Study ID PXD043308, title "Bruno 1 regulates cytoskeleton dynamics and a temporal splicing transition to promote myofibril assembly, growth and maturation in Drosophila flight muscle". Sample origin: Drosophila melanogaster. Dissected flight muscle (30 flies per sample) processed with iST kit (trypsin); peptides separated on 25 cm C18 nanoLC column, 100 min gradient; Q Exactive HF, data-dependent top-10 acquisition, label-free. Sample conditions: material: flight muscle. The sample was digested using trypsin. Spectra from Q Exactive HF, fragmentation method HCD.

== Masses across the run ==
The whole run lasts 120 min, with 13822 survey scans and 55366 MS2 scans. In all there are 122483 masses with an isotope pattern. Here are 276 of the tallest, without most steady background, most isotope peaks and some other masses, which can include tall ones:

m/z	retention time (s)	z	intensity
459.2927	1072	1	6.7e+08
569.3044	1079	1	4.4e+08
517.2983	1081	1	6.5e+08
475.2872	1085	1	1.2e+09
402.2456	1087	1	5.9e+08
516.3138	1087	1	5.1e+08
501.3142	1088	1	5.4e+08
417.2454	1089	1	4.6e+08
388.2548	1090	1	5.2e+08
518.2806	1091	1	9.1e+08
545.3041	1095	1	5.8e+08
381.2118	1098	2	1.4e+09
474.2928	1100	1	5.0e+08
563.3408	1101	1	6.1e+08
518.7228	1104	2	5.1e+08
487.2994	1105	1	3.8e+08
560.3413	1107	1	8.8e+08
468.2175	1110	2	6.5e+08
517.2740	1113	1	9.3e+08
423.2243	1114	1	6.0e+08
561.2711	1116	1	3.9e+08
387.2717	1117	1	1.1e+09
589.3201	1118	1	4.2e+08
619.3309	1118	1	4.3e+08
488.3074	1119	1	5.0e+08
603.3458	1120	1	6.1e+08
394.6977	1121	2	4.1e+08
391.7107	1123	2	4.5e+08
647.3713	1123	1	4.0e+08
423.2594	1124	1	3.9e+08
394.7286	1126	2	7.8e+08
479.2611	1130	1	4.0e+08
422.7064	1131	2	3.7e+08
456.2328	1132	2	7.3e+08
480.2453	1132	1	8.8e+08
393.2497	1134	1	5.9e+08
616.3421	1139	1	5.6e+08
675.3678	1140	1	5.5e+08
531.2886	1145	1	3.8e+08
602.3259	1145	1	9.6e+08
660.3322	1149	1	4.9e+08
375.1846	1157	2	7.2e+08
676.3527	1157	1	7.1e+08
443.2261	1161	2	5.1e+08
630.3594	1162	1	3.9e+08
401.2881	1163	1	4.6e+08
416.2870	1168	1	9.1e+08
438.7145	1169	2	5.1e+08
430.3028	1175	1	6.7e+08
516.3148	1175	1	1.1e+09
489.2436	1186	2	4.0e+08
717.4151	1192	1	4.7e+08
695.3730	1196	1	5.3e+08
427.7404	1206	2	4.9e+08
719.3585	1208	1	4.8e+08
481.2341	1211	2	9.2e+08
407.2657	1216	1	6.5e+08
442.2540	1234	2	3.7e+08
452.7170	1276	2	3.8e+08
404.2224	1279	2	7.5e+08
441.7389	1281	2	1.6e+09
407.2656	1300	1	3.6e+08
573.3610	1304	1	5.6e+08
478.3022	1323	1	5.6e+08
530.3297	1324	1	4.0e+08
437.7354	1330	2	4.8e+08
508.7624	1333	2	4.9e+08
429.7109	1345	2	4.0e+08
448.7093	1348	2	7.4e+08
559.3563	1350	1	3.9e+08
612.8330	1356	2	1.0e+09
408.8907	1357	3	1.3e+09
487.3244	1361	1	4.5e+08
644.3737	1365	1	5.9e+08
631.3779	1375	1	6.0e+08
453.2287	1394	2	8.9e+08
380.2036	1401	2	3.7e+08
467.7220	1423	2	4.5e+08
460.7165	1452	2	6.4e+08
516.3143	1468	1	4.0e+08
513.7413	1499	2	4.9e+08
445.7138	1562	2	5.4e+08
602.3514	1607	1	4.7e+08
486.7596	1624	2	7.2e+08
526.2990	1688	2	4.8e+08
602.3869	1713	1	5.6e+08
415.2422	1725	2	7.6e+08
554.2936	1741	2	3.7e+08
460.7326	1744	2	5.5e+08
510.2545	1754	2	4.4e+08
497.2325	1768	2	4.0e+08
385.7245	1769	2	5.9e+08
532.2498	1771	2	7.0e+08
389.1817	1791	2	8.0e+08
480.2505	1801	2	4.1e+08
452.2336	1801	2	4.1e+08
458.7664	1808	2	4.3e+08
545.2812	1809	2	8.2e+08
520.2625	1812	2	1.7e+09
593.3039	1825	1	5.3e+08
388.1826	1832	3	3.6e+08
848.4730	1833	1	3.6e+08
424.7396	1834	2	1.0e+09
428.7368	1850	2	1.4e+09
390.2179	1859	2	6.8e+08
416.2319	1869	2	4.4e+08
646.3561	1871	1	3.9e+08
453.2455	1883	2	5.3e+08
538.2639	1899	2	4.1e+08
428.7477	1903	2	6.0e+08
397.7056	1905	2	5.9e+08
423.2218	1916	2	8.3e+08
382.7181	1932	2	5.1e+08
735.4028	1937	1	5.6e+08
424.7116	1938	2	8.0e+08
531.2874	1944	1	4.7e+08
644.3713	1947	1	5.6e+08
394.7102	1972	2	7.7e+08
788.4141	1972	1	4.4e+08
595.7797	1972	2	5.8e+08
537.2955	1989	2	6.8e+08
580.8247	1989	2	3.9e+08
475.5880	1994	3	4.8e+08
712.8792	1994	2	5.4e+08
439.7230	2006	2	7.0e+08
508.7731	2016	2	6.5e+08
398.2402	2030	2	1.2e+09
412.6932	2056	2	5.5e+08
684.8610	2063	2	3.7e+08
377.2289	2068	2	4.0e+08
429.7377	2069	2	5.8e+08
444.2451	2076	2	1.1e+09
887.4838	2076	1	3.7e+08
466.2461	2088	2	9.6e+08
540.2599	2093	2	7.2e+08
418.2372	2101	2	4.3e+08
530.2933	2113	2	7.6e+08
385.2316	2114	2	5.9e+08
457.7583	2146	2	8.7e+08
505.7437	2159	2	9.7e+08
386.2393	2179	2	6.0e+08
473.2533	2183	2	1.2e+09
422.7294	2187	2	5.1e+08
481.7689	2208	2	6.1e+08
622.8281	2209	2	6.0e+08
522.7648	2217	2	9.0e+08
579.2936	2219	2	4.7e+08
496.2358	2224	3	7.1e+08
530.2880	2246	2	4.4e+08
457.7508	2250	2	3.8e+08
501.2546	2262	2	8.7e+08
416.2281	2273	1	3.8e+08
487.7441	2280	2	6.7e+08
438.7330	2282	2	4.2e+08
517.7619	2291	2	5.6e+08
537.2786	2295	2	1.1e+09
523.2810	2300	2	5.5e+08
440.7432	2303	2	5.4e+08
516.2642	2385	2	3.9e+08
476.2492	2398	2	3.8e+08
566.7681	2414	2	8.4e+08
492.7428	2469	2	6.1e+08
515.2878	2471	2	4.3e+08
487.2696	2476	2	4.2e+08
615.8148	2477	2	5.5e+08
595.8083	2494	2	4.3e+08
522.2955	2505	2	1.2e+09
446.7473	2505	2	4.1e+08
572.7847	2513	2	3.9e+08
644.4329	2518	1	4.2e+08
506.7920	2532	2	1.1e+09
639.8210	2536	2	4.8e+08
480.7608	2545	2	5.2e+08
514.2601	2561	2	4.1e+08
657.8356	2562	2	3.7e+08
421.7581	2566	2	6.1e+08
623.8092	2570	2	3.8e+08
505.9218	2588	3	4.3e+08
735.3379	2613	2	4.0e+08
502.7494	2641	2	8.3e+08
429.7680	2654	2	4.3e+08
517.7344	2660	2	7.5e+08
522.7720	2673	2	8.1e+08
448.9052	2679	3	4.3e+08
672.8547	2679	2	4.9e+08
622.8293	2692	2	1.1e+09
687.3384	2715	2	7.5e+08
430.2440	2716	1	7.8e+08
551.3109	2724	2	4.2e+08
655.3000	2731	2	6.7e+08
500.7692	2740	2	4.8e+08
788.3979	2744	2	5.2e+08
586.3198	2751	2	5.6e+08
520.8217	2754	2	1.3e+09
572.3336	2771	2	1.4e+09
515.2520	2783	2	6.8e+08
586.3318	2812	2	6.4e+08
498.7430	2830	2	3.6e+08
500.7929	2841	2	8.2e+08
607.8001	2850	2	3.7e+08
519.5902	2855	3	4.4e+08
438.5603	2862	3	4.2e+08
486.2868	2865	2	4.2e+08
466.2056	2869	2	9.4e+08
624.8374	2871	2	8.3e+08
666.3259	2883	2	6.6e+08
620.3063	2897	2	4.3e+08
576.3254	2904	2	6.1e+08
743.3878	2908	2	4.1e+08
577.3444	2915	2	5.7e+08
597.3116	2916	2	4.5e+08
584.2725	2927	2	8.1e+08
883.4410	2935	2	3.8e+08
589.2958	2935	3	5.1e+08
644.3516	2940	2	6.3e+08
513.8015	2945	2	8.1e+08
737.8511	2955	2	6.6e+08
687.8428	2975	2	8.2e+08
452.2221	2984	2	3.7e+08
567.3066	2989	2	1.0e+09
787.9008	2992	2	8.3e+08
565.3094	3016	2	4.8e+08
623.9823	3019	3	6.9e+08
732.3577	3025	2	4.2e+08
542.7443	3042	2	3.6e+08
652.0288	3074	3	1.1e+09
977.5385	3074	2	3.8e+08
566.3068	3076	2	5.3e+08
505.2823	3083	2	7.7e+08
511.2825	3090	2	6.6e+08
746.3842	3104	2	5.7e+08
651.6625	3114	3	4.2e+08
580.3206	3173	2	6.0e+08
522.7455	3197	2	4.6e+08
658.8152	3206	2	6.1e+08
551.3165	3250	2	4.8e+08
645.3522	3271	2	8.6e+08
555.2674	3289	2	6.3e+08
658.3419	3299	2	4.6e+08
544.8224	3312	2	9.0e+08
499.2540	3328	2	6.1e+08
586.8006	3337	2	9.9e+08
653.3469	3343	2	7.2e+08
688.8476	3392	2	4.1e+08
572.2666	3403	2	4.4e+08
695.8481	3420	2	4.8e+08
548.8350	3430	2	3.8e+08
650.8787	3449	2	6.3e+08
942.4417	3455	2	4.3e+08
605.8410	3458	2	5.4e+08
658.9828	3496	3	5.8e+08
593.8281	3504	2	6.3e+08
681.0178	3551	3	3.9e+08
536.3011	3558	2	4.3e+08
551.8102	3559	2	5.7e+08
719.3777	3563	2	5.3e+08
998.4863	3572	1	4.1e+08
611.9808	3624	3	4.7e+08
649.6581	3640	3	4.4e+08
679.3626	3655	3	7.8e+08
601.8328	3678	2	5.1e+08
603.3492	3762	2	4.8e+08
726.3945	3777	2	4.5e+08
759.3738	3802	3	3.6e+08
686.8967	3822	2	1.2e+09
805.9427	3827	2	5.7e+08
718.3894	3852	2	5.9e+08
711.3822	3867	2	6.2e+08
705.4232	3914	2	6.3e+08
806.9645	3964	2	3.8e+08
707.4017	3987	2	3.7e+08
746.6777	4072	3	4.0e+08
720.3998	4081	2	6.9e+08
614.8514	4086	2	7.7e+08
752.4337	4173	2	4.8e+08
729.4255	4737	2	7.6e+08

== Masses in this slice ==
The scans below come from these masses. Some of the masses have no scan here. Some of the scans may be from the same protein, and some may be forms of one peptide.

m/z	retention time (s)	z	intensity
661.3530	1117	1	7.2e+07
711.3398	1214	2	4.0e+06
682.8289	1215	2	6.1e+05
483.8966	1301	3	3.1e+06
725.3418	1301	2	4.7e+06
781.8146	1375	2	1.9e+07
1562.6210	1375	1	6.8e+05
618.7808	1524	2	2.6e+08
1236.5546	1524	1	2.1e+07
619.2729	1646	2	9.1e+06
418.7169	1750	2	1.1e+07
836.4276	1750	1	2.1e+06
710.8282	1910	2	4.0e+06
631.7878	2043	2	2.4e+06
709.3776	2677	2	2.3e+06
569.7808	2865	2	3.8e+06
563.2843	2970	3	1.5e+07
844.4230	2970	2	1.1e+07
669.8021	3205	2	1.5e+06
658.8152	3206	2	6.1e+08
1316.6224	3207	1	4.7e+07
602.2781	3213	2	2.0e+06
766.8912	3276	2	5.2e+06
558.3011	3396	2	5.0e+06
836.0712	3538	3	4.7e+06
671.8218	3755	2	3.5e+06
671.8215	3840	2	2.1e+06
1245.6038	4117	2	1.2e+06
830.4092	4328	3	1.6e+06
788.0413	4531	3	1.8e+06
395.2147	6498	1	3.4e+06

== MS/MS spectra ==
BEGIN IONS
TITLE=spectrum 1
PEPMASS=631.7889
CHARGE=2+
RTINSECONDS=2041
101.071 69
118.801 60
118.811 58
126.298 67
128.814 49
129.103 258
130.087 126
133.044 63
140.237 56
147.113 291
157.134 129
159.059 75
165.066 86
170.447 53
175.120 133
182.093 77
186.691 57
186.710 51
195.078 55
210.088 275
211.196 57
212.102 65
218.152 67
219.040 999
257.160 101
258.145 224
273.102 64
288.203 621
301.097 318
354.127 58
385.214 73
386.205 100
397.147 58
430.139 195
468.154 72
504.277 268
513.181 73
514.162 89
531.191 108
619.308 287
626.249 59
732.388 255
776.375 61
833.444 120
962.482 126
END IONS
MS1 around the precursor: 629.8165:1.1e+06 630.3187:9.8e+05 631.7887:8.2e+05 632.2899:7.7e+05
Putative IDs:
1. (+26)-C(cam)NETLDTQQK, probability 90%
Ion assignments:
ion	m/z
imm(Q)	101.071
y1-18	129.103
y1-17	130.087
imm(C(cam))	133.044
y1	147.113
a1	159.059
y2-18	257.160
y2-17	258.145
a2	273.102
b2	301.097
y3-17	386.205
b3	430.139
y4	504.277
b4-18	513.181
b4-17	514.162
b4	531.191
y5	619.308
y6	732.388
y7	833.444
y8	962.482

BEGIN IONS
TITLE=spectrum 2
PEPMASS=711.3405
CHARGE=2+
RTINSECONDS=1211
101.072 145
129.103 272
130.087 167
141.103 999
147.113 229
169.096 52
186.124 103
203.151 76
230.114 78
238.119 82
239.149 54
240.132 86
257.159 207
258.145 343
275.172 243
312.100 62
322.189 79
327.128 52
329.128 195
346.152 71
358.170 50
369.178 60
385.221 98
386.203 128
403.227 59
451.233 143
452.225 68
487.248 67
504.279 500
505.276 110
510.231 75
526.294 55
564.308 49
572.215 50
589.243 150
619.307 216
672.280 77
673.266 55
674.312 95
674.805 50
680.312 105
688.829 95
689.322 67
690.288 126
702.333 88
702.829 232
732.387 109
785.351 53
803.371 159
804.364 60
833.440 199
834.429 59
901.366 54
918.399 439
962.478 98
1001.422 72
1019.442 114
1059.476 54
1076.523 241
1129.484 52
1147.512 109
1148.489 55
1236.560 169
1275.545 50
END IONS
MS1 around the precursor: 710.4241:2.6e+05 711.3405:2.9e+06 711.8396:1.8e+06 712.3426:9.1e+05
Relative to scan 1, the neutral mass is about 159.10 Da heavier. The peaks in common include that scan's y1, y4, y5, y6, y7 and y8. Shifted by that mass: scan 1's b3 to 589.243 (b4 here), b4 to 690.288 (b5 here).
Putative IDs:
1. (cam)-KC(cam)NETLDTQQK, probability 70%
2. K(cam)C(cam)NETLDTQQK, probability 15%
The doubt is over which residue is modified.
Ion assignments for the leading candidate:
ion	m/z
imm(Q)	101.072
y1-18	129.103
y1-17	130.087
y1	147.113
b1	186.124
internal TQ	230.114
y2-18	257.159
y2-17	258.145
y2	275.172
b2-17	329.128
b2	346.152
internal TQQ	358.170
y3-18	385.221
y3-17	386.203
y3	403.227
y4-17	487.248
y4	504.279
b8^2	510.231
b4-17	572.215
b4	589.243
y5	619.307
b5-18	672.280
b5-17	673.266
b5	690.288
parent-18^2	702.333
parent-17^2	702.829
y6	732.387
b6-18	785.351
b6	803.371
y7	833.440
b7-17	901.366
b7	918.399
y8	962.478
b8-18	1001.422
b8	1019.442
y9	1076.523
b9-18	1129.484
b9	1147.512
y10	1236.560
b10	1275.545

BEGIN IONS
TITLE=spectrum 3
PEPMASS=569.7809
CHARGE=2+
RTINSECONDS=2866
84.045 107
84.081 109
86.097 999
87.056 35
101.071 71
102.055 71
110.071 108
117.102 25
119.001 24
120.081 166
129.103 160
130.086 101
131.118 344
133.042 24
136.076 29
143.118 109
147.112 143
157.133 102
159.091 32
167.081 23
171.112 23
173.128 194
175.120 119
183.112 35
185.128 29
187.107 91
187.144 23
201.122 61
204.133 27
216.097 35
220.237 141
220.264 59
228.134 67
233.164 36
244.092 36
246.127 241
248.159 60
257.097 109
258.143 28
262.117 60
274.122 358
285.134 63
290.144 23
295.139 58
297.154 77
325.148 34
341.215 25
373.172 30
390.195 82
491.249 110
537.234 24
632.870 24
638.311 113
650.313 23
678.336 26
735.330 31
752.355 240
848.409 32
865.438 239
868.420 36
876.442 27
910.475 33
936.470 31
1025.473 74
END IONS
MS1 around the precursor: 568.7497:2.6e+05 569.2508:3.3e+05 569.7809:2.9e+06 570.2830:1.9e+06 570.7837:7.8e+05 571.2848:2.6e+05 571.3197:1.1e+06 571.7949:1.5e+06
Putative IDs:
1. LC(cam)INFTNEK, probability 99%
Ion assignments:
ion	m/z
imm(E-18)	84.045
imm(K-17)	84.081
imm(L/I)	86.097
imm(N)	87.056
imm(E)	102.055
imm(F)	120.081
y1-18	129.103
y1-17	130.086
imm(C(cam))	133.042
y1	147.112
internal TN	216.097
internal IN	228.134
internal NE	244.092
y4^2	246.127
y2-18	258.143
internal NF	262.117
b2	274.122
y3-17	373.172
y3	390.195
y4	491.249
y5	638.311
y6-17	735.330
y6	752.355
y7-17	848.409
y7	865.438
y8	1025.473

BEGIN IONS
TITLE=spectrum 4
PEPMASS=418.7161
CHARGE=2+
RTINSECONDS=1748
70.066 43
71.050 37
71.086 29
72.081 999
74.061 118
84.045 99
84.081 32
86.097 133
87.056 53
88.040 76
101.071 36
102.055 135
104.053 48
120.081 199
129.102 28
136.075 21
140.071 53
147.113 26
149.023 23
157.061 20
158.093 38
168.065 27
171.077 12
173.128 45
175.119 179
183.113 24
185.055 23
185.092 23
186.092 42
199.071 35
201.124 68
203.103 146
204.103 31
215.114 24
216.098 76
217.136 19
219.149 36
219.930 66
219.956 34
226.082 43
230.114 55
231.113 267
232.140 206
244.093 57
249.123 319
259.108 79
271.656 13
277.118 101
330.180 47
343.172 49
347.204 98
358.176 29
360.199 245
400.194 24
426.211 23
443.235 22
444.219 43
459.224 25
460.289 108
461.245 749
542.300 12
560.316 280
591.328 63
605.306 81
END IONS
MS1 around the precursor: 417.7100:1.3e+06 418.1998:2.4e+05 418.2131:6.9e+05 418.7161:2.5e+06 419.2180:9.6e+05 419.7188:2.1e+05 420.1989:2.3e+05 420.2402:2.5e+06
Putative IDs:
1. EFVTQGR, probability 99%
Ion assignments:
ion	m/z
imm(V)	72.081
imm(T)	74.061
imm(E-18)	84.045
imm(Q)	101.071
a1	102.055
imm(F)	120.081
y1-17	158.093
internal VT-28	173.128
y1	175.119
internal VT-18	183.113
internal VT	201.124
y2-17	215.114
internal TQ	230.114
y2	232.140
a2	249.123
b2-18	259.108
y5-18^2	271.656
b2	277.118
y3-17	343.172
b3-18	358.176
y3	360.199
y4-18	443.235
y4-17	444.219
b4-18	459.224
y4	461.245
y5-18	542.300
y5	560.316

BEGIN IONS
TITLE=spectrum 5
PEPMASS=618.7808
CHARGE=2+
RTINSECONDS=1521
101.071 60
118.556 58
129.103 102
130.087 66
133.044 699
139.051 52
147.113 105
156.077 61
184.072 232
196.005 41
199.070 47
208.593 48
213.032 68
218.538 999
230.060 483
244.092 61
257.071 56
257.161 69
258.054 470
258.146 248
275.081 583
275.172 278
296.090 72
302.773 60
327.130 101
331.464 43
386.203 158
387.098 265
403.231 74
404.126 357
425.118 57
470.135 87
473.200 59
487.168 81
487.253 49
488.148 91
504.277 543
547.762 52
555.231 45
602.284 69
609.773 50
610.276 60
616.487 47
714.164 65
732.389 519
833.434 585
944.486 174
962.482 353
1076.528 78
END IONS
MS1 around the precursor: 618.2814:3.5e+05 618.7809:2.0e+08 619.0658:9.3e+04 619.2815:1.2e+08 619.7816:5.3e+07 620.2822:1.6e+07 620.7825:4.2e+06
Relative to scan 1, this peptide measures about 26.02 Da lighter. Shared peaks include scan 1's y1, y4, y6, y7 and y8. Moved by the same mass: scan 1's b2 to 275.081, b3 to 404.126.
Putative IDs:
1. C(cam)NETLDTQQK, probability 99%
Ion assignments:
ion	m/z
imm(Q)	101.071
y1-18	129.103
y1-17	130.087
a1	133.044
y1	147.113
internal NE	244.092
b2-18	257.071
y2-18	257.161
b2-17	258.054
y2-17	258.146
b2	275.081
y2	275.172
y3-17	386.203
b3-17	387.098
y3	403.231
b3	404.126
internal DTQQ	473.200
y4-17	487.253
b4-17	488.148
y4	504.277
y5-17	602.284
parent-18^2	609.773
parent-18^2 isotope	610.276
y6	732.389
y7	833.434
y8	962.482
y9	1076.528

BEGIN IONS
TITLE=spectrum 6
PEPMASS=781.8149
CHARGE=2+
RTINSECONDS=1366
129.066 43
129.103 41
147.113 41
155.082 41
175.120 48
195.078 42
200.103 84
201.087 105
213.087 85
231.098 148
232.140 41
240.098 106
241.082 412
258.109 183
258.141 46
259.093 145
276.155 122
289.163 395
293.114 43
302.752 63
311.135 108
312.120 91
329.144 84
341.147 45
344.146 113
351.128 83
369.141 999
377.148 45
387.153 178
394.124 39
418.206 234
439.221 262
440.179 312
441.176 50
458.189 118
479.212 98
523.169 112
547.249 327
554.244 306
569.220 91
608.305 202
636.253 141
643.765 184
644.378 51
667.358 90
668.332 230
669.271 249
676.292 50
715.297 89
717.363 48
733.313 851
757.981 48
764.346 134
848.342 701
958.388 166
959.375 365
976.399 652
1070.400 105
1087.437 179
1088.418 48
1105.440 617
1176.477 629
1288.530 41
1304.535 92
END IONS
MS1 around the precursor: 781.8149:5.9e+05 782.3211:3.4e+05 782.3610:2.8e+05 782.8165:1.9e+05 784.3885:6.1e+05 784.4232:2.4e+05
Putative IDs:
1. EEQAEQDGEEEGGR, probability 99%
Ion assignments:
ion	m/z
y1	175.120
internal QA	200.103
internal AE	201.087
a2	231.098
y2	232.140
internal EQ-18	240.098
b2-18	241.082
internal EQ	258.109
b2	259.093
y3	289.163
internal EQA-18	311.135
internal EQA	329.144
b3-18	369.141
b3	387.153
y4	418.206
b4-18	440.179
b4	458.189
y5	547.249
b5-18	569.220
y12-18^2	643.765
y6	676.292
b6	715.297
y7	733.313
y8	848.342
y9-18	958.388
y9-17	959.375
y9	976.399
y10-18	1087.437
y10-17	1088.418
y10	1105.440
y11	1176.477
y12	1304.535

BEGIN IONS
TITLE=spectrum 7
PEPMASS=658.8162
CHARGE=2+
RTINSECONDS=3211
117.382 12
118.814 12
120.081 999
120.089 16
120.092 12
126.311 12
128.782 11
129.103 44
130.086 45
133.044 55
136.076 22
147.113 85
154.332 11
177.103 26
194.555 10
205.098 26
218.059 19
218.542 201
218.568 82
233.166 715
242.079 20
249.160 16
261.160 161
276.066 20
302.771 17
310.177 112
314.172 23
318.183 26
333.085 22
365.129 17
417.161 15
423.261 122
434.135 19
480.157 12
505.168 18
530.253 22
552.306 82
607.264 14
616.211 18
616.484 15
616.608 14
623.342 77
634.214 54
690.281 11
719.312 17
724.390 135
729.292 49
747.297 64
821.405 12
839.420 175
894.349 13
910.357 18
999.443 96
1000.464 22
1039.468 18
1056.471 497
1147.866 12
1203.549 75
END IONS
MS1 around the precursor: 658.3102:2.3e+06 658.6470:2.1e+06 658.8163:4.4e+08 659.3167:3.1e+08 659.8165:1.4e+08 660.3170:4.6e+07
Putative IDs:
1. LFGC(cam)DTAELYK, probability 99%
Ion assignments:
ion	m/z
imm(F)	120.081
y1-18	129.103
y1-17	130.086
imm(C(cam))	133.044
imm(Y)	136.076
y1	147.113
internal FG-28	177.103
internal FG	205.098
internal GC(cam)	218.059
a2	233.166
b2	261.160
internal C(cam)D	276.066
y2	310.177
internal AEL	314.172
b3	318.183
internal GC(cam)D	333.085
internal FGC(cam)	365.129
internal DTAE	417.161
y3	423.261
internal GC(cam)DT	434.135
internal FGC(cam)D	480.157
y4	552.306
y5	623.342
y6	724.390
y7-18	821.405
y7	839.420
y8	999.443
y9	1056.471
y10	1203.549

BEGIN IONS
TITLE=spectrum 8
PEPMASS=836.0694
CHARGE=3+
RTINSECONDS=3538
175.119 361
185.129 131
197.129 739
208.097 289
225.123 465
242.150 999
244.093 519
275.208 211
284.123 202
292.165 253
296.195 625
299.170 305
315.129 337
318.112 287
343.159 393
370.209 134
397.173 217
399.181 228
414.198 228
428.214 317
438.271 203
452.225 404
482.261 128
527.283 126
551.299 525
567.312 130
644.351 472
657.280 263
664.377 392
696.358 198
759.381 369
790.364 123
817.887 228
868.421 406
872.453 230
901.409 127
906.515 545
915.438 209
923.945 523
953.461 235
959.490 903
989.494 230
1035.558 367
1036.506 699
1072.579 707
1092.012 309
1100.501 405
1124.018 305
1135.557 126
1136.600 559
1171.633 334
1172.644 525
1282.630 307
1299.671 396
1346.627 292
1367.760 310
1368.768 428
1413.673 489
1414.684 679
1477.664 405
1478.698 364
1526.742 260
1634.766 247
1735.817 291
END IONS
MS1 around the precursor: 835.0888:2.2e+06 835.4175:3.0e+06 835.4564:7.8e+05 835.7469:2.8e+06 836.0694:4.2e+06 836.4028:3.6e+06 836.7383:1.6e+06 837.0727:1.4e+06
Putative IDs:
1. LQQFFNHIMFVM(ox)EQEEYKK at M+1, probability 95%
Ion assignments:
ion	m/z
b2-17	225.123
b2	242.150
y2	275.208
b3	370.209
y3	438.271
y4	567.312
y5	696.358
b7	915.438
y7	953.461
y8	1100.501
y17-17^2	1124.018
y9-64	1135.557
y10-64	1282.630
y10	1346.627
y11-64	1413.673
y11-64 isotope	1414.684
y11	1477.664

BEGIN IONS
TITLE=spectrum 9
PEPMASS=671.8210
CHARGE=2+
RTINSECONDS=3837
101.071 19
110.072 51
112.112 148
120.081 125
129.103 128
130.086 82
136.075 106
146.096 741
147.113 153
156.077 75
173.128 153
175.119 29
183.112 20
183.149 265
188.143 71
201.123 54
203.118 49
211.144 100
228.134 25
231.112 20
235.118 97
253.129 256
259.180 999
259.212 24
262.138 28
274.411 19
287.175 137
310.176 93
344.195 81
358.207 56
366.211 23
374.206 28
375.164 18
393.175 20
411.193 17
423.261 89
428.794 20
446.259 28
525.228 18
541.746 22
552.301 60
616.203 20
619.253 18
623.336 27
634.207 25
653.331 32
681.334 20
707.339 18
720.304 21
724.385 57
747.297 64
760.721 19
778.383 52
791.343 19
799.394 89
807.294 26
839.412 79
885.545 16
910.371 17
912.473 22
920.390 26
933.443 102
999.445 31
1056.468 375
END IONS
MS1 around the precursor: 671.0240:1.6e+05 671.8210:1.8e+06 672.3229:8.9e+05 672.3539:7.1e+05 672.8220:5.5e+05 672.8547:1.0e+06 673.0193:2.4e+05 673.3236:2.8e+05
Compared with scan 7, this peptide measures about 26.01 Da heavier. The peaks in common include scan 7's y2, y3, y4, y5, y6, y7, y8 and y9. Moved by the same mass: scan 7's b2 to 287.175, b3 to 344.195.
Putative IDs:
1. (+26)-LFGC(cam)DTAELYK, probability 85%
Ion assignments:
ion	m/z
a1	112.112
imm(F)	120.081
y1-18	129.103
y1-17	130.086
imm(Y)	136.075
y1	147.113
a2	259.180
b2	287.175
y2	310.176
b3	344.195
y3	423.261
y4	552.301
b5	619.253
y5	623.336
b6	720.304
y6	724.385
b7	791.343
y7	839.412
b8	920.390
y8	999.445
y9	1056.468

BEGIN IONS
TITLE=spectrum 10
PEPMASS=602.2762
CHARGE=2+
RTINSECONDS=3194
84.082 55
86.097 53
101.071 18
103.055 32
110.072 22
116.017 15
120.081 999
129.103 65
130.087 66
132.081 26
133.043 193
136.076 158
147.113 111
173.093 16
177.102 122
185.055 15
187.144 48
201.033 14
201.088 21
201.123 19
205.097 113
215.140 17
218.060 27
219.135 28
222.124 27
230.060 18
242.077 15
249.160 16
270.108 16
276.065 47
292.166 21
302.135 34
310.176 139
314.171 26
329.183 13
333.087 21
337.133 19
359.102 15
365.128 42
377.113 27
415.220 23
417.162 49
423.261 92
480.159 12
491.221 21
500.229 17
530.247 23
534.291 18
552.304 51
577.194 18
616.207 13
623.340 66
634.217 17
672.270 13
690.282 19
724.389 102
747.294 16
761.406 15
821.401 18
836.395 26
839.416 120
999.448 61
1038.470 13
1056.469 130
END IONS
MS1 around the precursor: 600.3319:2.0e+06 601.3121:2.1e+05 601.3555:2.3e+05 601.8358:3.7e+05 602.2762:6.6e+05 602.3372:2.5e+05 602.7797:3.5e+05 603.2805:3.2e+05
Relative to scan 7, this peptide measures about 113.08 Da lighter. Recurring here: scan 7's y2, y3, y4, y5, y6, y7, y8 and y9. Moved by the same mass: scan 7's b3 to 205.097 (b2 here).
Putative IDs:
1. FGC(cam)DTAELYK, probability 90%
Ion assignments:
ion	m/z
imm(K-17)	84.082
imm(L/I)	86.097
imm(F)	120.081
y1-18	129.103
y1-17	130.087
imm(C(cam))	133.043
imm(Y)	136.076
y1	147.113
internal TA	173.093
a2	177.102
internal AE	201.088
b2	205.097
internal GC(cam)	218.060
internal C(cam)D	276.065
y2-18	292.166
internal TAE	302.135
y2	310.176
internal AEL	314.171
internal GC(cam)D	333.087
a3	337.133
internal C(cam)DT-18	359.102
b3	365.128
internal C(cam)DT	377.113
internal TAEL	415.220
internal DTAE	417.162
y3	423.261
b4	480.159
y8-18^2	491.221
y8^2	500.229
y4-18	534.291
y4	552.304
y5	623.340
y6	724.389
y7-18	821.401
y7	839.416
y8	999.448
y9	1056.469

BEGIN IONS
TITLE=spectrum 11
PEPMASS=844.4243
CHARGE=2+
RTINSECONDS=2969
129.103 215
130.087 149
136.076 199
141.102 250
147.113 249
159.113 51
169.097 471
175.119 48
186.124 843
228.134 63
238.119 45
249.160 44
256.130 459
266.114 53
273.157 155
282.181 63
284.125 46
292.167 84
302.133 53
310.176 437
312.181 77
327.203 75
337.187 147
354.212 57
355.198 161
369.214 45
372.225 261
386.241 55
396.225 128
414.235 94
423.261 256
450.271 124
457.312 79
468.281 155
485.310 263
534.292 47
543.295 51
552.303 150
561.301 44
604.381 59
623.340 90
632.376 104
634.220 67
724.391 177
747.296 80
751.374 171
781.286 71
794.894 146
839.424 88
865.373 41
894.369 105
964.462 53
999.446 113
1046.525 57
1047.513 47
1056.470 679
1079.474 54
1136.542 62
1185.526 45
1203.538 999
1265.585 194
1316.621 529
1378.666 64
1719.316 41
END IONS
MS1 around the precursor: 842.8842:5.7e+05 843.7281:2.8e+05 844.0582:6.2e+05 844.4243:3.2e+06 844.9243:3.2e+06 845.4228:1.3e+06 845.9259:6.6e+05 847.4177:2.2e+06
Against scan 7, this peptide measures about 371.22 Da heavier. Recurring here: that scan's y3, y4, y5, y6, y7, y8, y9 and y10. Moved by the same mass: scan 7's b2 to 632.376 (b5 here).
Putative IDs:
1. VSK(cam)LFGC(cam)DTAELYK, probability 90%
Ion assignments:
ion	m/z
y1-18	129.103
y1-17	130.087
imm(Y)	136.076
y1	147.113
a2	159.113
b2-18	169.097
internal SK(cam)	273.157
internal TAE-18	284.125
y2-18	292.167
internal TAE	302.133
y2	310.176
b3-18	354.212
b3-17	355.198
b3	372.225
internal SK(cam)L	386.241
y3	423.261
a4	457.312
b4-17	468.281
b4	485.310
y4-18	534.292
y4	552.303
a5	604.381
y5	623.340
b5	632.376
y6	724.391
y12^2	751.374
y13^2	794.894
y7	839.424
b8	964.462
y8	999.446
y9	1056.470
b10	1136.542
y10-18	1185.526
y10	1203.538
b11	1265.585
y11	1316.621
b12	1378.666

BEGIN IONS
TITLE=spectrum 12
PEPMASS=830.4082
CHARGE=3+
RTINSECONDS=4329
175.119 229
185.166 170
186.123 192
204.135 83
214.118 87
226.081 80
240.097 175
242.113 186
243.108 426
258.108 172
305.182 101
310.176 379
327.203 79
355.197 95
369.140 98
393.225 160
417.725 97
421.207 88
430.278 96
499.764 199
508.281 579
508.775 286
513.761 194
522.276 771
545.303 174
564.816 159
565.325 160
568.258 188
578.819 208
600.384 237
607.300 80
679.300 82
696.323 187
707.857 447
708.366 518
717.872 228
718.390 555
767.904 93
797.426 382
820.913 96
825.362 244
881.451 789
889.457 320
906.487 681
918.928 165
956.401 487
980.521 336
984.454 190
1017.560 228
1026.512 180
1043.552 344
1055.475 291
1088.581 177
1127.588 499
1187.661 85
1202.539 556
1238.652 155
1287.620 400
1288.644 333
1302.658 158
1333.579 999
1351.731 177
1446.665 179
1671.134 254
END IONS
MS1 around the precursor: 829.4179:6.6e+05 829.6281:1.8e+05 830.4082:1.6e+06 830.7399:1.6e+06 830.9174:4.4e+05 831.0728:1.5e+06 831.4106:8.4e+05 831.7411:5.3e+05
Putative IDs:
1. KLQQFFNHIMFVMEQEEYK, probability 99%
Ion assignments:
ion	m/z
y2	310.176
y3-18	421.207
b8-17^2	513.761
b8^2	522.276
y4	568.258
b9^2	578.819
y5-17	679.300
y5	696.323
b11^2	717.872
y6	825.362
b7-17	889.457
b7	906.487
y7	956.401
b8-17	1026.512
b8	1043.552
y8	1055.475
y9	1202.539
y10	1333.579
y11	1446.665

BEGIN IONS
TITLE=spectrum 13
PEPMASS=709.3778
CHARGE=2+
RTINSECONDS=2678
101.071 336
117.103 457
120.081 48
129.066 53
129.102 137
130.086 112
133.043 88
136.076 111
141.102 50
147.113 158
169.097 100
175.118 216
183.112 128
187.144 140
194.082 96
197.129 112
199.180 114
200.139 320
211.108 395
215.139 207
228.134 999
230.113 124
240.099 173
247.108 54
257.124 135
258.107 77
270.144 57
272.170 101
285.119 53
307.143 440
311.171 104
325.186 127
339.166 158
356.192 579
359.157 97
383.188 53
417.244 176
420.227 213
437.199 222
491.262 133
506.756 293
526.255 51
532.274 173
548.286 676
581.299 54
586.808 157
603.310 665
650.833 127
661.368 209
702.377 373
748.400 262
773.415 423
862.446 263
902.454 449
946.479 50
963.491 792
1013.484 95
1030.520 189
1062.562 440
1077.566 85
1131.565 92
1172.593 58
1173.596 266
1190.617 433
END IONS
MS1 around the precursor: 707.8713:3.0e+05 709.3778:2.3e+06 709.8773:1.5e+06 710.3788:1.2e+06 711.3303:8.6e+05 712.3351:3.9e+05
Putative IDs:
1. VQQVTNSIGALC(cam)K, probability 99%
Ion assignments:
ion	m/z
imm(Q)	101.071
internal GA	129.066
y1-18	129.102
y1-17	130.086
imm(C(cam))	133.043
y1	147.113
a2	200.139
b2-17	211.108
b2	228.134
internal QQ	257.124
y2	307.143
b3-17	339.166
b3	356.192
y3	420.227
y4	491.262
y5	548.286
y11-18^2	586.808
y12-18^2	650.833
y6	661.368
y7	748.400
y8	862.446
y9	963.491
y10	1062.562
y11-17	1173.596
y11	1190.617

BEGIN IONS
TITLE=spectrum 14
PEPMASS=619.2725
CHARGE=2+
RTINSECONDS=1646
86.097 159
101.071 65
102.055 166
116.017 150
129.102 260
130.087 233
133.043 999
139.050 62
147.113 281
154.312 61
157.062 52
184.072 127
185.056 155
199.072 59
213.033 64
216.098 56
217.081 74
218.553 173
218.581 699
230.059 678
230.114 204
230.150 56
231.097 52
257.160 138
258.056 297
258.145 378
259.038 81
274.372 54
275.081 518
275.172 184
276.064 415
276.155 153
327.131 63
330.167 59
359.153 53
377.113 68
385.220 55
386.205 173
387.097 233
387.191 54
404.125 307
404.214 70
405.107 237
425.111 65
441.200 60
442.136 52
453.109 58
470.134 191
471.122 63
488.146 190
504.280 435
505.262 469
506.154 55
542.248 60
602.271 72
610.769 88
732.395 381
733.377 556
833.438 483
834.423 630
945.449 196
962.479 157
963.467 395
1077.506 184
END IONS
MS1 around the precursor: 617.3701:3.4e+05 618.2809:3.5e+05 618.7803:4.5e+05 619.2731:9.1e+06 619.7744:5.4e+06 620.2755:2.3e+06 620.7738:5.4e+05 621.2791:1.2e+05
Relative to scan 5, the neutral mass is about 0.98 Da heavier. Shared peaks include that scan's b2, b3, y1 and y2. Moved by the same mass: scan 5's y3 to 404.214, y4 to 505.262, y6 to 733.377, y7 to 834.423, y8 to 963.467.
Putative IDs:
1. C(cam)NETLDTQ(deam)QK, probability 70%
2. C(cam)N(deam)ETLDTQQK, probability 15%
3. C(cam)NETLDTQQ(deam)K, probability 5%
The doubt is over which residue is modified.
Ion assignments for the leading candidate:
ion	m/z
imm(L/I)	86.097
imm(Q)	101.071
imm(E)	102.055
y1-18	129.102
y1-17	130.087
a1	133.043
y1	147.113
internal DT-18	199.072
internal DT	217.081
internal ET	231.097
y2-18	257.160
b2-17	258.056
y2-17	258.145
b2	275.081
y2	275.172
internal TLD	330.167
y3-18	386.205
b3-17	387.097
y3-17	387.191
b3	404.125
y3	404.214
b4-17	488.146
y4	505.262
y6	733.377
y7	834.423
y8-18	945.449
y8	963.467
y9	1077.506

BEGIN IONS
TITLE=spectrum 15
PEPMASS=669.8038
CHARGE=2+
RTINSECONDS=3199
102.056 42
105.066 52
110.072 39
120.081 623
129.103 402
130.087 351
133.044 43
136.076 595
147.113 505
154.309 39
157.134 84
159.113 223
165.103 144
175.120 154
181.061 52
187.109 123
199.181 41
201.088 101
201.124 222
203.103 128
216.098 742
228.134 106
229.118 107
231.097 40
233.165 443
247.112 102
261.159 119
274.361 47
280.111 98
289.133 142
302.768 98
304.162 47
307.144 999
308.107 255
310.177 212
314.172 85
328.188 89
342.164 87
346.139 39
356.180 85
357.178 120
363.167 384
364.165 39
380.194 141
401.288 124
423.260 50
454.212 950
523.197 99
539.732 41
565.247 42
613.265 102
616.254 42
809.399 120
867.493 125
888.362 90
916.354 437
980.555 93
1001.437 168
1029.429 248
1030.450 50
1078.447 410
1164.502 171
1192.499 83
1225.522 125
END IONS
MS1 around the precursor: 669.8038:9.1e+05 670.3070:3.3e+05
Compared with scan 7, the neutral mass is about 21.98 Da heavier. The peaks in common include that scan's b2, y1, y2 and y3. Shifted by that mass: that scan's y9 to 1078.447, y10 to 1225.522.
Putative IDs:
1. LFGC(cam)DTAELYK and a sodium ion in place of a proton (+21.982 Da), position not fixed by the fragments, probability 90%
Ion assignments:
ion	m/z
imm(F)	120.081
y1-18	129.103
y1-17	130.087
imm(C(cam))	133.044
imm(Y)	136.076
y1	147.113
a2	233.165
b2	261.159
y2	310.177
y3	423.260
y9^2	539.732
y10^2	613.265
a8	888.362
b8	916.354
a9	1001.437
b9	1029.429
y9	1078.447
a10	1164.502
b10	1192.499
y10	1225.522

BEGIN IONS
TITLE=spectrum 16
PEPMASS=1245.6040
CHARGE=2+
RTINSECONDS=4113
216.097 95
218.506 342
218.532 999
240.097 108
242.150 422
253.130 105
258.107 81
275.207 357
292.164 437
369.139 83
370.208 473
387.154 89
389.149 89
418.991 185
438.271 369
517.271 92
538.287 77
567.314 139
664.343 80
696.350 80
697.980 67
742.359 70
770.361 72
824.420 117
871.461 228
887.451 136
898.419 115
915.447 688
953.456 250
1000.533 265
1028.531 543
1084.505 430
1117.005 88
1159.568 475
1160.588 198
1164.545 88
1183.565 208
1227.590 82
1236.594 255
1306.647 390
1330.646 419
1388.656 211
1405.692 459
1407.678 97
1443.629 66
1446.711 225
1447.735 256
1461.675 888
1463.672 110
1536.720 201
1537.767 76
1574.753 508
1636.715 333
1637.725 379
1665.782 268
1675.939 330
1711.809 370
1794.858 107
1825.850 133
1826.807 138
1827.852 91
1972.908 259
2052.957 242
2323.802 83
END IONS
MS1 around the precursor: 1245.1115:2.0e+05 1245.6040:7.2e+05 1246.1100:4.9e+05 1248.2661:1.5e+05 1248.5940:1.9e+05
Putative IDs:
1. LQQFFNHIMFVMEQEEYKK at M+1, probability 99%
Ion assignments:
ion	m/z
internal EQ-18	240.097
b2	242.150
internal EQ	258.107
y2	275.207
internal YK	292.164
b3	370.208
internal MEQ	389.149
y3	438.271
b4	517.271
y4	567.314
b5	664.343
y5	696.350
y6	824.420
a7	887.451
b7-17	898.419
b7	915.447
y7	953.456
a8	1000.533
b8	1028.531
y8	1084.505
b9	1159.568
y9	1183.565
parent-17^2	1236.594
b10	1306.647
y10	1330.646
b11	1405.692
y11	1461.675
y12	1574.753
b13	1665.782
y13	1711.809
y14	1825.850
y15	1972.908

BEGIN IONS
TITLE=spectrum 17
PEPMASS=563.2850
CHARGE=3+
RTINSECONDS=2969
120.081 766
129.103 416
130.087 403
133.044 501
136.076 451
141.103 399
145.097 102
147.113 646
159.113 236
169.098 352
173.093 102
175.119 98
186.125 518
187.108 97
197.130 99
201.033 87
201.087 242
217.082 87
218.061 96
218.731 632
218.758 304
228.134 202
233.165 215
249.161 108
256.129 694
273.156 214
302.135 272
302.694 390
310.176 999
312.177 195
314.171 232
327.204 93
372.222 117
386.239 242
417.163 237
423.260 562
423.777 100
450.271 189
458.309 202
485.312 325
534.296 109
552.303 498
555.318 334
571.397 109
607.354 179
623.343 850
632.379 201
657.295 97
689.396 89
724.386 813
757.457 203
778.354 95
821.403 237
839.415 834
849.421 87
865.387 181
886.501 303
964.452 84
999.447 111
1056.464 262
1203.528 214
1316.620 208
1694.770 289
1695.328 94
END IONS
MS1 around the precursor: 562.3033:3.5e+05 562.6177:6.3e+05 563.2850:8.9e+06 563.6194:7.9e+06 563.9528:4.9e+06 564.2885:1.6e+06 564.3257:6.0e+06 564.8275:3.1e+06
The same neutral mass as scan 11, in a different charge state and at about the same time. Recurring here: that scan's y4, y5, y6, y7, y8, y9, y10 and y11.
Putative IDs:
1. VSK(cam)LFGC(cam)DTAELYK, probability 90%
Ion assignments:
ion	m/z
imm(F)	120.081
y1-18	129.103
y1-17	130.087
imm(C(cam))	133.044
imm(Y)	136.076
internal TA-28	145.097
y1	147.113
a2	159.113
b2-18	169.098
internal TA	173.093
b2	187.108
internal AE	201.087
internal DT	217.082
internal GC(cam)	218.061
internal SK(cam)	273.156
internal TAE	302.135
y2	310.176
y5^2	312.177
internal AEL	314.171
b3	372.222
internal SK(cam)L	386.239
internal DTAE	417.163
y3	423.260
b4	485.312
y4-18	534.296
y4	552.303
y5	623.343
b5	632.379
b6	689.396
y6	724.386
y7-18	821.403
y7	839.415
b7	849.421
b8	964.452
y8	999.447
y9	1056.464
y10	1203.528
y11	1316.620

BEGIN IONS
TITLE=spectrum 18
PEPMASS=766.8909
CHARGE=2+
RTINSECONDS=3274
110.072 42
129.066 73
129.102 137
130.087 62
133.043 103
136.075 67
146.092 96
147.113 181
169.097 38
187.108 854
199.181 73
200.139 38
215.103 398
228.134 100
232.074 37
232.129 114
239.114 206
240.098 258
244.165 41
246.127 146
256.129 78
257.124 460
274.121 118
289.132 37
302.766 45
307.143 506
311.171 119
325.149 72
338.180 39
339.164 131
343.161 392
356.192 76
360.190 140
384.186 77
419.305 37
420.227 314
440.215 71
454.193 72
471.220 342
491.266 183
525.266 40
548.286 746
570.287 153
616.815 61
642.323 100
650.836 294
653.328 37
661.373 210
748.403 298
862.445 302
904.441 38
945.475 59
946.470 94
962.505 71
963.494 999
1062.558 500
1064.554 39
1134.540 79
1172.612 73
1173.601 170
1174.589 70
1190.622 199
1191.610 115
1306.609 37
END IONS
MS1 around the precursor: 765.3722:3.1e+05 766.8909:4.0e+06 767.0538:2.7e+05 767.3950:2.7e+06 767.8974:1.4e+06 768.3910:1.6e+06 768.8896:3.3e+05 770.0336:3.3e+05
Compared with scan 13, this peptide measures about 115.03 Da heavier. The peaks in common include scan 13's y4, y5, y6, y7, y8, y9, y10 and y11. Moved by the same mass: that scan's b2 to 343.161 (b3 here), b3 to 471.220 (b4 here).
Putative IDs:
1. N(deam)VQQVTNSIGALC(cam)K, probability 99%
Ion assignments:
ion	m/z
internal GA	129.066
y1-18	129.102
y1-17	130.087
imm(C(cam))	133.043
y1	147.113
a2	187.108
internal VQ-28	200.139
b2	215.103
internal VQ	228.134
internal LC(cam)-28	246.127
internal QQ	257.124
internal LC(cam)	274.121
y2-18	289.132
y2	307.143
b3-18	325.149
b3	343.161
internal VQQ	356.192
y3	420.227
b4-17	454.193
b4	471.220
y4	491.266
y5	548.286
b5	570.287
y12-18^2	650.836
b6-18	653.328
y6	661.373
y7	748.403
y8	862.445
y9-18	945.475
y9-17	946.470
y9	963.494
y10	1062.558
y11-18	1172.612
y11-17	1173.601
y11	1190.622

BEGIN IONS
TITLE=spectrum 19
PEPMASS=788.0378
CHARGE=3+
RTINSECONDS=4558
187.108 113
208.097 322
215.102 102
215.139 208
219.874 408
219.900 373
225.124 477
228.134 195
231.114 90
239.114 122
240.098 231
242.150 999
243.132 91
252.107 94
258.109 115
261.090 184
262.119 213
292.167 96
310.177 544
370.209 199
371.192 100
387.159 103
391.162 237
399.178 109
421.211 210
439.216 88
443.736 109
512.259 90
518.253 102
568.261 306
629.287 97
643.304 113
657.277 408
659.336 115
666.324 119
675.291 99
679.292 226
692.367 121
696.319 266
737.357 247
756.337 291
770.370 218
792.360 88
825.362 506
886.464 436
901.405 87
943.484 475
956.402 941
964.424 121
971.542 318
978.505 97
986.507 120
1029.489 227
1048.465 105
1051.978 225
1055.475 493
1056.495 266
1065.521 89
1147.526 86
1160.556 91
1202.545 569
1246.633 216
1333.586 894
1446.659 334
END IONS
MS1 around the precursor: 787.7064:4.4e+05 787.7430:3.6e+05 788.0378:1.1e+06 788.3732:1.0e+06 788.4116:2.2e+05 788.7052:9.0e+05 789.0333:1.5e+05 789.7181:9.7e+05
Putative IDs:
1. LQQFFN(deam)HIMFVMEQEEYK, probability 45%
2. LQQ(deam)FFNHIMFVMEQEEYK, probability 30%
3. LQQFFNHIMFVMEQEEYK at M+1, probability 15%
Ion assignments for the leading candidate:
ion	m/z
b2-17	225.124
internal VM	231.114
internal EQ-18	240.098
b2	242.150
internal EQ	258.109
internal ME	261.090
y2-18	292.167
y2	310.177
b3	370.209
y3-18	421.211
y3	439.216
y4	568.261
y5-17	679.292
y5	696.319
y12^2	792.360
y6	825.362
y7	956.402
y16-18^2	1051.978
y8	1055.475
b9	1160.556
y9	1202.545
y10	1333.586
y11	1446.659

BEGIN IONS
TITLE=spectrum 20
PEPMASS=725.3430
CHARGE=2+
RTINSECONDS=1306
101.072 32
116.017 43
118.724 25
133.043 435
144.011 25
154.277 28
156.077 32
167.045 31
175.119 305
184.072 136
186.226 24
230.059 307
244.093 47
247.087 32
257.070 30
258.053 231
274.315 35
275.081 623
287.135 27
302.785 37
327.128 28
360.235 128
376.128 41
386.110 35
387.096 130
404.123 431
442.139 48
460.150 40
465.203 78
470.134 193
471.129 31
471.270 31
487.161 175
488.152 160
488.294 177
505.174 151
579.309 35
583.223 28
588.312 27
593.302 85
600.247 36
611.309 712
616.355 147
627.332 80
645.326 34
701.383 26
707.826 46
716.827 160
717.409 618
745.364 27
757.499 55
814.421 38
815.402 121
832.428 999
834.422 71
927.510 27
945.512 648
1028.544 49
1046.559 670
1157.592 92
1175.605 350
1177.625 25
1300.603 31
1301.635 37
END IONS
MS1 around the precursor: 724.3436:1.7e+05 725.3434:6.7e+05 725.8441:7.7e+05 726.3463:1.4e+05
Relative to scan 5, the neutral mass is about 213.12 Da heavier. Shared peaks include that scan's b2 and b3. Shifted by that mass: that scan's y1 to 360.235 (y2 here), y2 to 488.294 (y3 here), y3 to 616.355 (y4 here), y6 to 945.512 (y7 here), y7 to 1046.559 (y8 here).
Putative IDs:
1. C(cam)NETLDTQQK(cam)R, probability 90%
Ion assignments:
ion	m/z
imm(Q)	101.072
a1	133.043
y1	175.119
internal NE	244.093
a2	247.087
b2-18	257.070
b2-17	258.053
b2	275.081
y2	360.235
a3	376.128
b3-18	386.110
b3-17	387.096
b3	404.123
y3-17	471.270
b4-18	487.161
y3	488.294
b4	505.174
b5-18	600.247
y4	616.355
y10^2	645.326
parent-17^2	716.827
y6-18	814.421
y6-17	815.402
y6	832.428
y7-18	927.510
y7	945.512
y8-18	1028.544
y8	1046.559
y9-18	1157.592
y9	1175.605

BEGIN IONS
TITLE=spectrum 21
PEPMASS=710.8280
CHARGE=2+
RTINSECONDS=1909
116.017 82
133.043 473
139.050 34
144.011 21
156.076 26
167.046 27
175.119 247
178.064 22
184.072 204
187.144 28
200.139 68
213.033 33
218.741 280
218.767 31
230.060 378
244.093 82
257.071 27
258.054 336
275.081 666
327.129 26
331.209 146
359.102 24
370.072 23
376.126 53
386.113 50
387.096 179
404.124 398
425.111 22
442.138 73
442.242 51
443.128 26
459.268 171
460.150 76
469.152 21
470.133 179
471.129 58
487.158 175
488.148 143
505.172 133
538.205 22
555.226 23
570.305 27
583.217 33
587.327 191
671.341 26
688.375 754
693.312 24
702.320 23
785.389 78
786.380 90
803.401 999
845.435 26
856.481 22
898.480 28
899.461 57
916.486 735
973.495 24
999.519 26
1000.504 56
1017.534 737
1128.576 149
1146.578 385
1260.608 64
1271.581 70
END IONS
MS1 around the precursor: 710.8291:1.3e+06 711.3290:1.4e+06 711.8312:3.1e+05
Compared with scan 20, this peptide measures about 29.03 Da lighter. Shared peaks include that scan's b2, b3, b4 and y1. Moved by the same mass: that scan's y2 to 331.209, y3 to 459.268, y4 to 587.327, y6 to 803.401, y7 to 916.486.
Putative IDs:
1. C(cam)NETLDTQQK(fo)R, probability 90%
Ion assignments:
ion	m/z
a1	133.043
y1	175.119
internal NE	244.093
b2-18	257.071
b2-17	258.054
b2	275.081
y2	331.209
a3	376.126
b3-18	386.113
b3-17	387.096
b3	404.124
y3-17	442.242
y3	459.268
b4-18	487.158
b4-17	488.148
b4	505.172
y4-17	570.305
y4	587.327
y5	688.375
parent-17^2	702.320
y6-18	785.389
y6-17	786.380
y6	803.401
y7-18	898.480
y7-17	899.461
y7	916.486
y8-18	999.519
y8-17	1000.504
y8	1017.534
y9-18	1128.576
y9	1146.578
y10	1260.608

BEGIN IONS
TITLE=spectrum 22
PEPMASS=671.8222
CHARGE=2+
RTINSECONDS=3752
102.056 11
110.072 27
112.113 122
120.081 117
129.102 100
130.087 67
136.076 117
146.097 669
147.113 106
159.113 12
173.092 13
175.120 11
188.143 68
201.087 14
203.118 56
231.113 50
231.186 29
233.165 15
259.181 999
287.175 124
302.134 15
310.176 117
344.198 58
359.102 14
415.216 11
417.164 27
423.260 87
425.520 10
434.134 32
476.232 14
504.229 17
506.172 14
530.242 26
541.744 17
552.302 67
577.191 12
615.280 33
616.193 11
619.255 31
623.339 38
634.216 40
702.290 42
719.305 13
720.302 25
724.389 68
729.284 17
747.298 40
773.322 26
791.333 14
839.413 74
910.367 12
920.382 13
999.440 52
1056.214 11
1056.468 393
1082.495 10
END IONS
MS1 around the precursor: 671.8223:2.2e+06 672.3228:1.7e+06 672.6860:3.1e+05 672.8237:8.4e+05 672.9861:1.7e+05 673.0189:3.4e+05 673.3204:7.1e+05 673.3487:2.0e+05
Same precursor as scan 9. Shared peaks include scan 9's y2, y3, y4, y5, y6, y7, y8 and y9.
Putative IDs:
1. (+26)-LFGC(cam)DTAELYK, probability 75%
Ion assignments:
ion	m/z
imm(E)	102.056
a1	112.113
imm(F)	120.081
y1-18	129.102
y1-17	130.087
imm(Y)	136.076
y1	147.113
internal TA	173.092
internal AE	201.087
a2	259.181
b2	287.175
internal TAE	302.134
y2	310.176
b3	344.198
internal TAEL	415.216
internal DTAE	417.164
y3	423.260
internal GC(cam)DT	434.134
a4	476.232
b4	504.229
y4	552.302
b5	619.255
y5	623.339
b6-18	702.290
b6	720.302
y6	724.389
b7-18	773.322
b7	791.333
y7	839.413
b8	920.382
y8	999.440
y9	1056.468

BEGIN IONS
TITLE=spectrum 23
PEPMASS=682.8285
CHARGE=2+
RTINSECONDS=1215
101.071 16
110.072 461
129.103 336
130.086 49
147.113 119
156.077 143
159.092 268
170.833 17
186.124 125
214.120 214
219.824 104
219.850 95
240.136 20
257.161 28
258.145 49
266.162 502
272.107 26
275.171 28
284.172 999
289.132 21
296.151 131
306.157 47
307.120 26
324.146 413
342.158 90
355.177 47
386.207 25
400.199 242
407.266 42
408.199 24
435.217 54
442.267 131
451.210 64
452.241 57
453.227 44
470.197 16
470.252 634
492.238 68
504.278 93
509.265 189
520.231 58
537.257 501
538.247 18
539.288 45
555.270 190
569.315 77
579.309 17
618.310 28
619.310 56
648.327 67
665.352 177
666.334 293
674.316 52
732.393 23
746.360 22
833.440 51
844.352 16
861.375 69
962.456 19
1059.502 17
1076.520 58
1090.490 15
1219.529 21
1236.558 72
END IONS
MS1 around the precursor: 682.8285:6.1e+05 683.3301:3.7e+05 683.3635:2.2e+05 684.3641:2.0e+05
Relative to scan 5, the neutral mass is about 128.10 Da heavier. The peaks in common include scan 5's y1, y2, y4, y6, y7 and y9.
Putative IDs:
1. KC(cam)NETLDTQQK, probability 90%
Ion assignments:
ion	m/z
imm(Q)	101.071
y1-18	129.103
y1-17	130.086
y1	147.113
y2-18	257.161
y2-17	258.145
b2-17	272.107
y2	275.171
b2	289.132
y3-17	386.207
y4	504.278
y5	619.310
parent-17^2	674.316
y6	732.393
b6	746.360
y7	833.440
b7-17	844.352
b7	861.375
y9-17	1059.502
y9	1076.520
b9	1090.490
y10-17	1219.529
y10	1236.558

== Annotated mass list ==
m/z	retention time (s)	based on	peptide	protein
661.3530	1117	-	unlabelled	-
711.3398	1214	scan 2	(cam)-KC(cam)NETLDTQQK (site uncertain)	Mhc
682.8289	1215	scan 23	KC(cam)NETLDTQQK	Mhc
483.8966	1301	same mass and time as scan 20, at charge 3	C(cam)NETLDTQQK(cam)R	Mhc
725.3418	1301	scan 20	C(cam)NETLDTQQK(cam)R	Mhc
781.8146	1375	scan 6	EEQAEQDGEEEGGR	Mhc
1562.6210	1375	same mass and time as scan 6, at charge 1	EEQAEQDGEEEGGR	Mhc
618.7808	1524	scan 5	C(cam)NETLDTQQK	Mhc
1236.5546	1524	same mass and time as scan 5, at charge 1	C(cam)NETLDTQQK	Mhc
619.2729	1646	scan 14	C(cam)NETLDTQ(deam)QK (site uncertain)	Mhc
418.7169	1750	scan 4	EFVTQGR	Mhc
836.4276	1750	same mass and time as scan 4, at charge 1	EFVTQGR	Mhc
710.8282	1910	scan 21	C(cam)NETLDTQQK(fo)R	Mhc
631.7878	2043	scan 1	(+26)-C(cam)NETLDTQQK	Mhc
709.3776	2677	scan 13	VQQVTNSIGALC(cam)K	Mhc
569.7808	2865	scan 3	LC(cam)INFTNEK	Mhc
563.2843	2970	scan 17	VSK(cam)LFGC(cam)DTAELYK	Mhc
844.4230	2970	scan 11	VSK(cam)LFGC(cam)DTAELYK	Mhc
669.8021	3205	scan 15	LFGC(cam)DTAELYK with a sodium ion in place of a proton (+21.982 Da); the site is not settled	Mhc
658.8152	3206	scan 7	LFGC(cam)DTAELYK	Mhc
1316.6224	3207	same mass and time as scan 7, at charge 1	LFGC(cam)DTAELYK	Mhc
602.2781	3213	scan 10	FGC(cam)DTAELYK	Mhc
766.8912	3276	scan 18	N(deam)VQQVTNSIGALC(cam)K	Mhc
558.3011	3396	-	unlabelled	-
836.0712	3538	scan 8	LQQFFNHIMFVM(ox)EQEEYKK at M+1	Mhc
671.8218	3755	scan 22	(+26)-LFGC(cam)DTAELYK (uncertain)	Mhc, if the peptide is right
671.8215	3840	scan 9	(+26)-LFGC(cam)DTAELYK	Mhc
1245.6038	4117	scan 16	LQQFFNHIMFVMEQEEYKK at M+1	Mhc
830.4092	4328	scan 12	KLQQFFNHIMFVMEQEEYK	Mhc
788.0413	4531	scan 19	LQQFFN(deam)HIMFVMEQEEYK (modification uncertain)	Mhc
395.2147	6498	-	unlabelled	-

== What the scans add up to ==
- Scans 1, 2, 3, 4, 5, 6, 7, 8, 9, 10, 11, 12, 13, 14, 15, 16, 17, 18, 19, 20, 21 and 23: 14 peptides of Myosin heavy chain, muscle (Mhc, P05661). These scans cover residues 369-396, 408-428, 441-452 and 475-502 of its 1962 residues. Scan 22 may belong here too.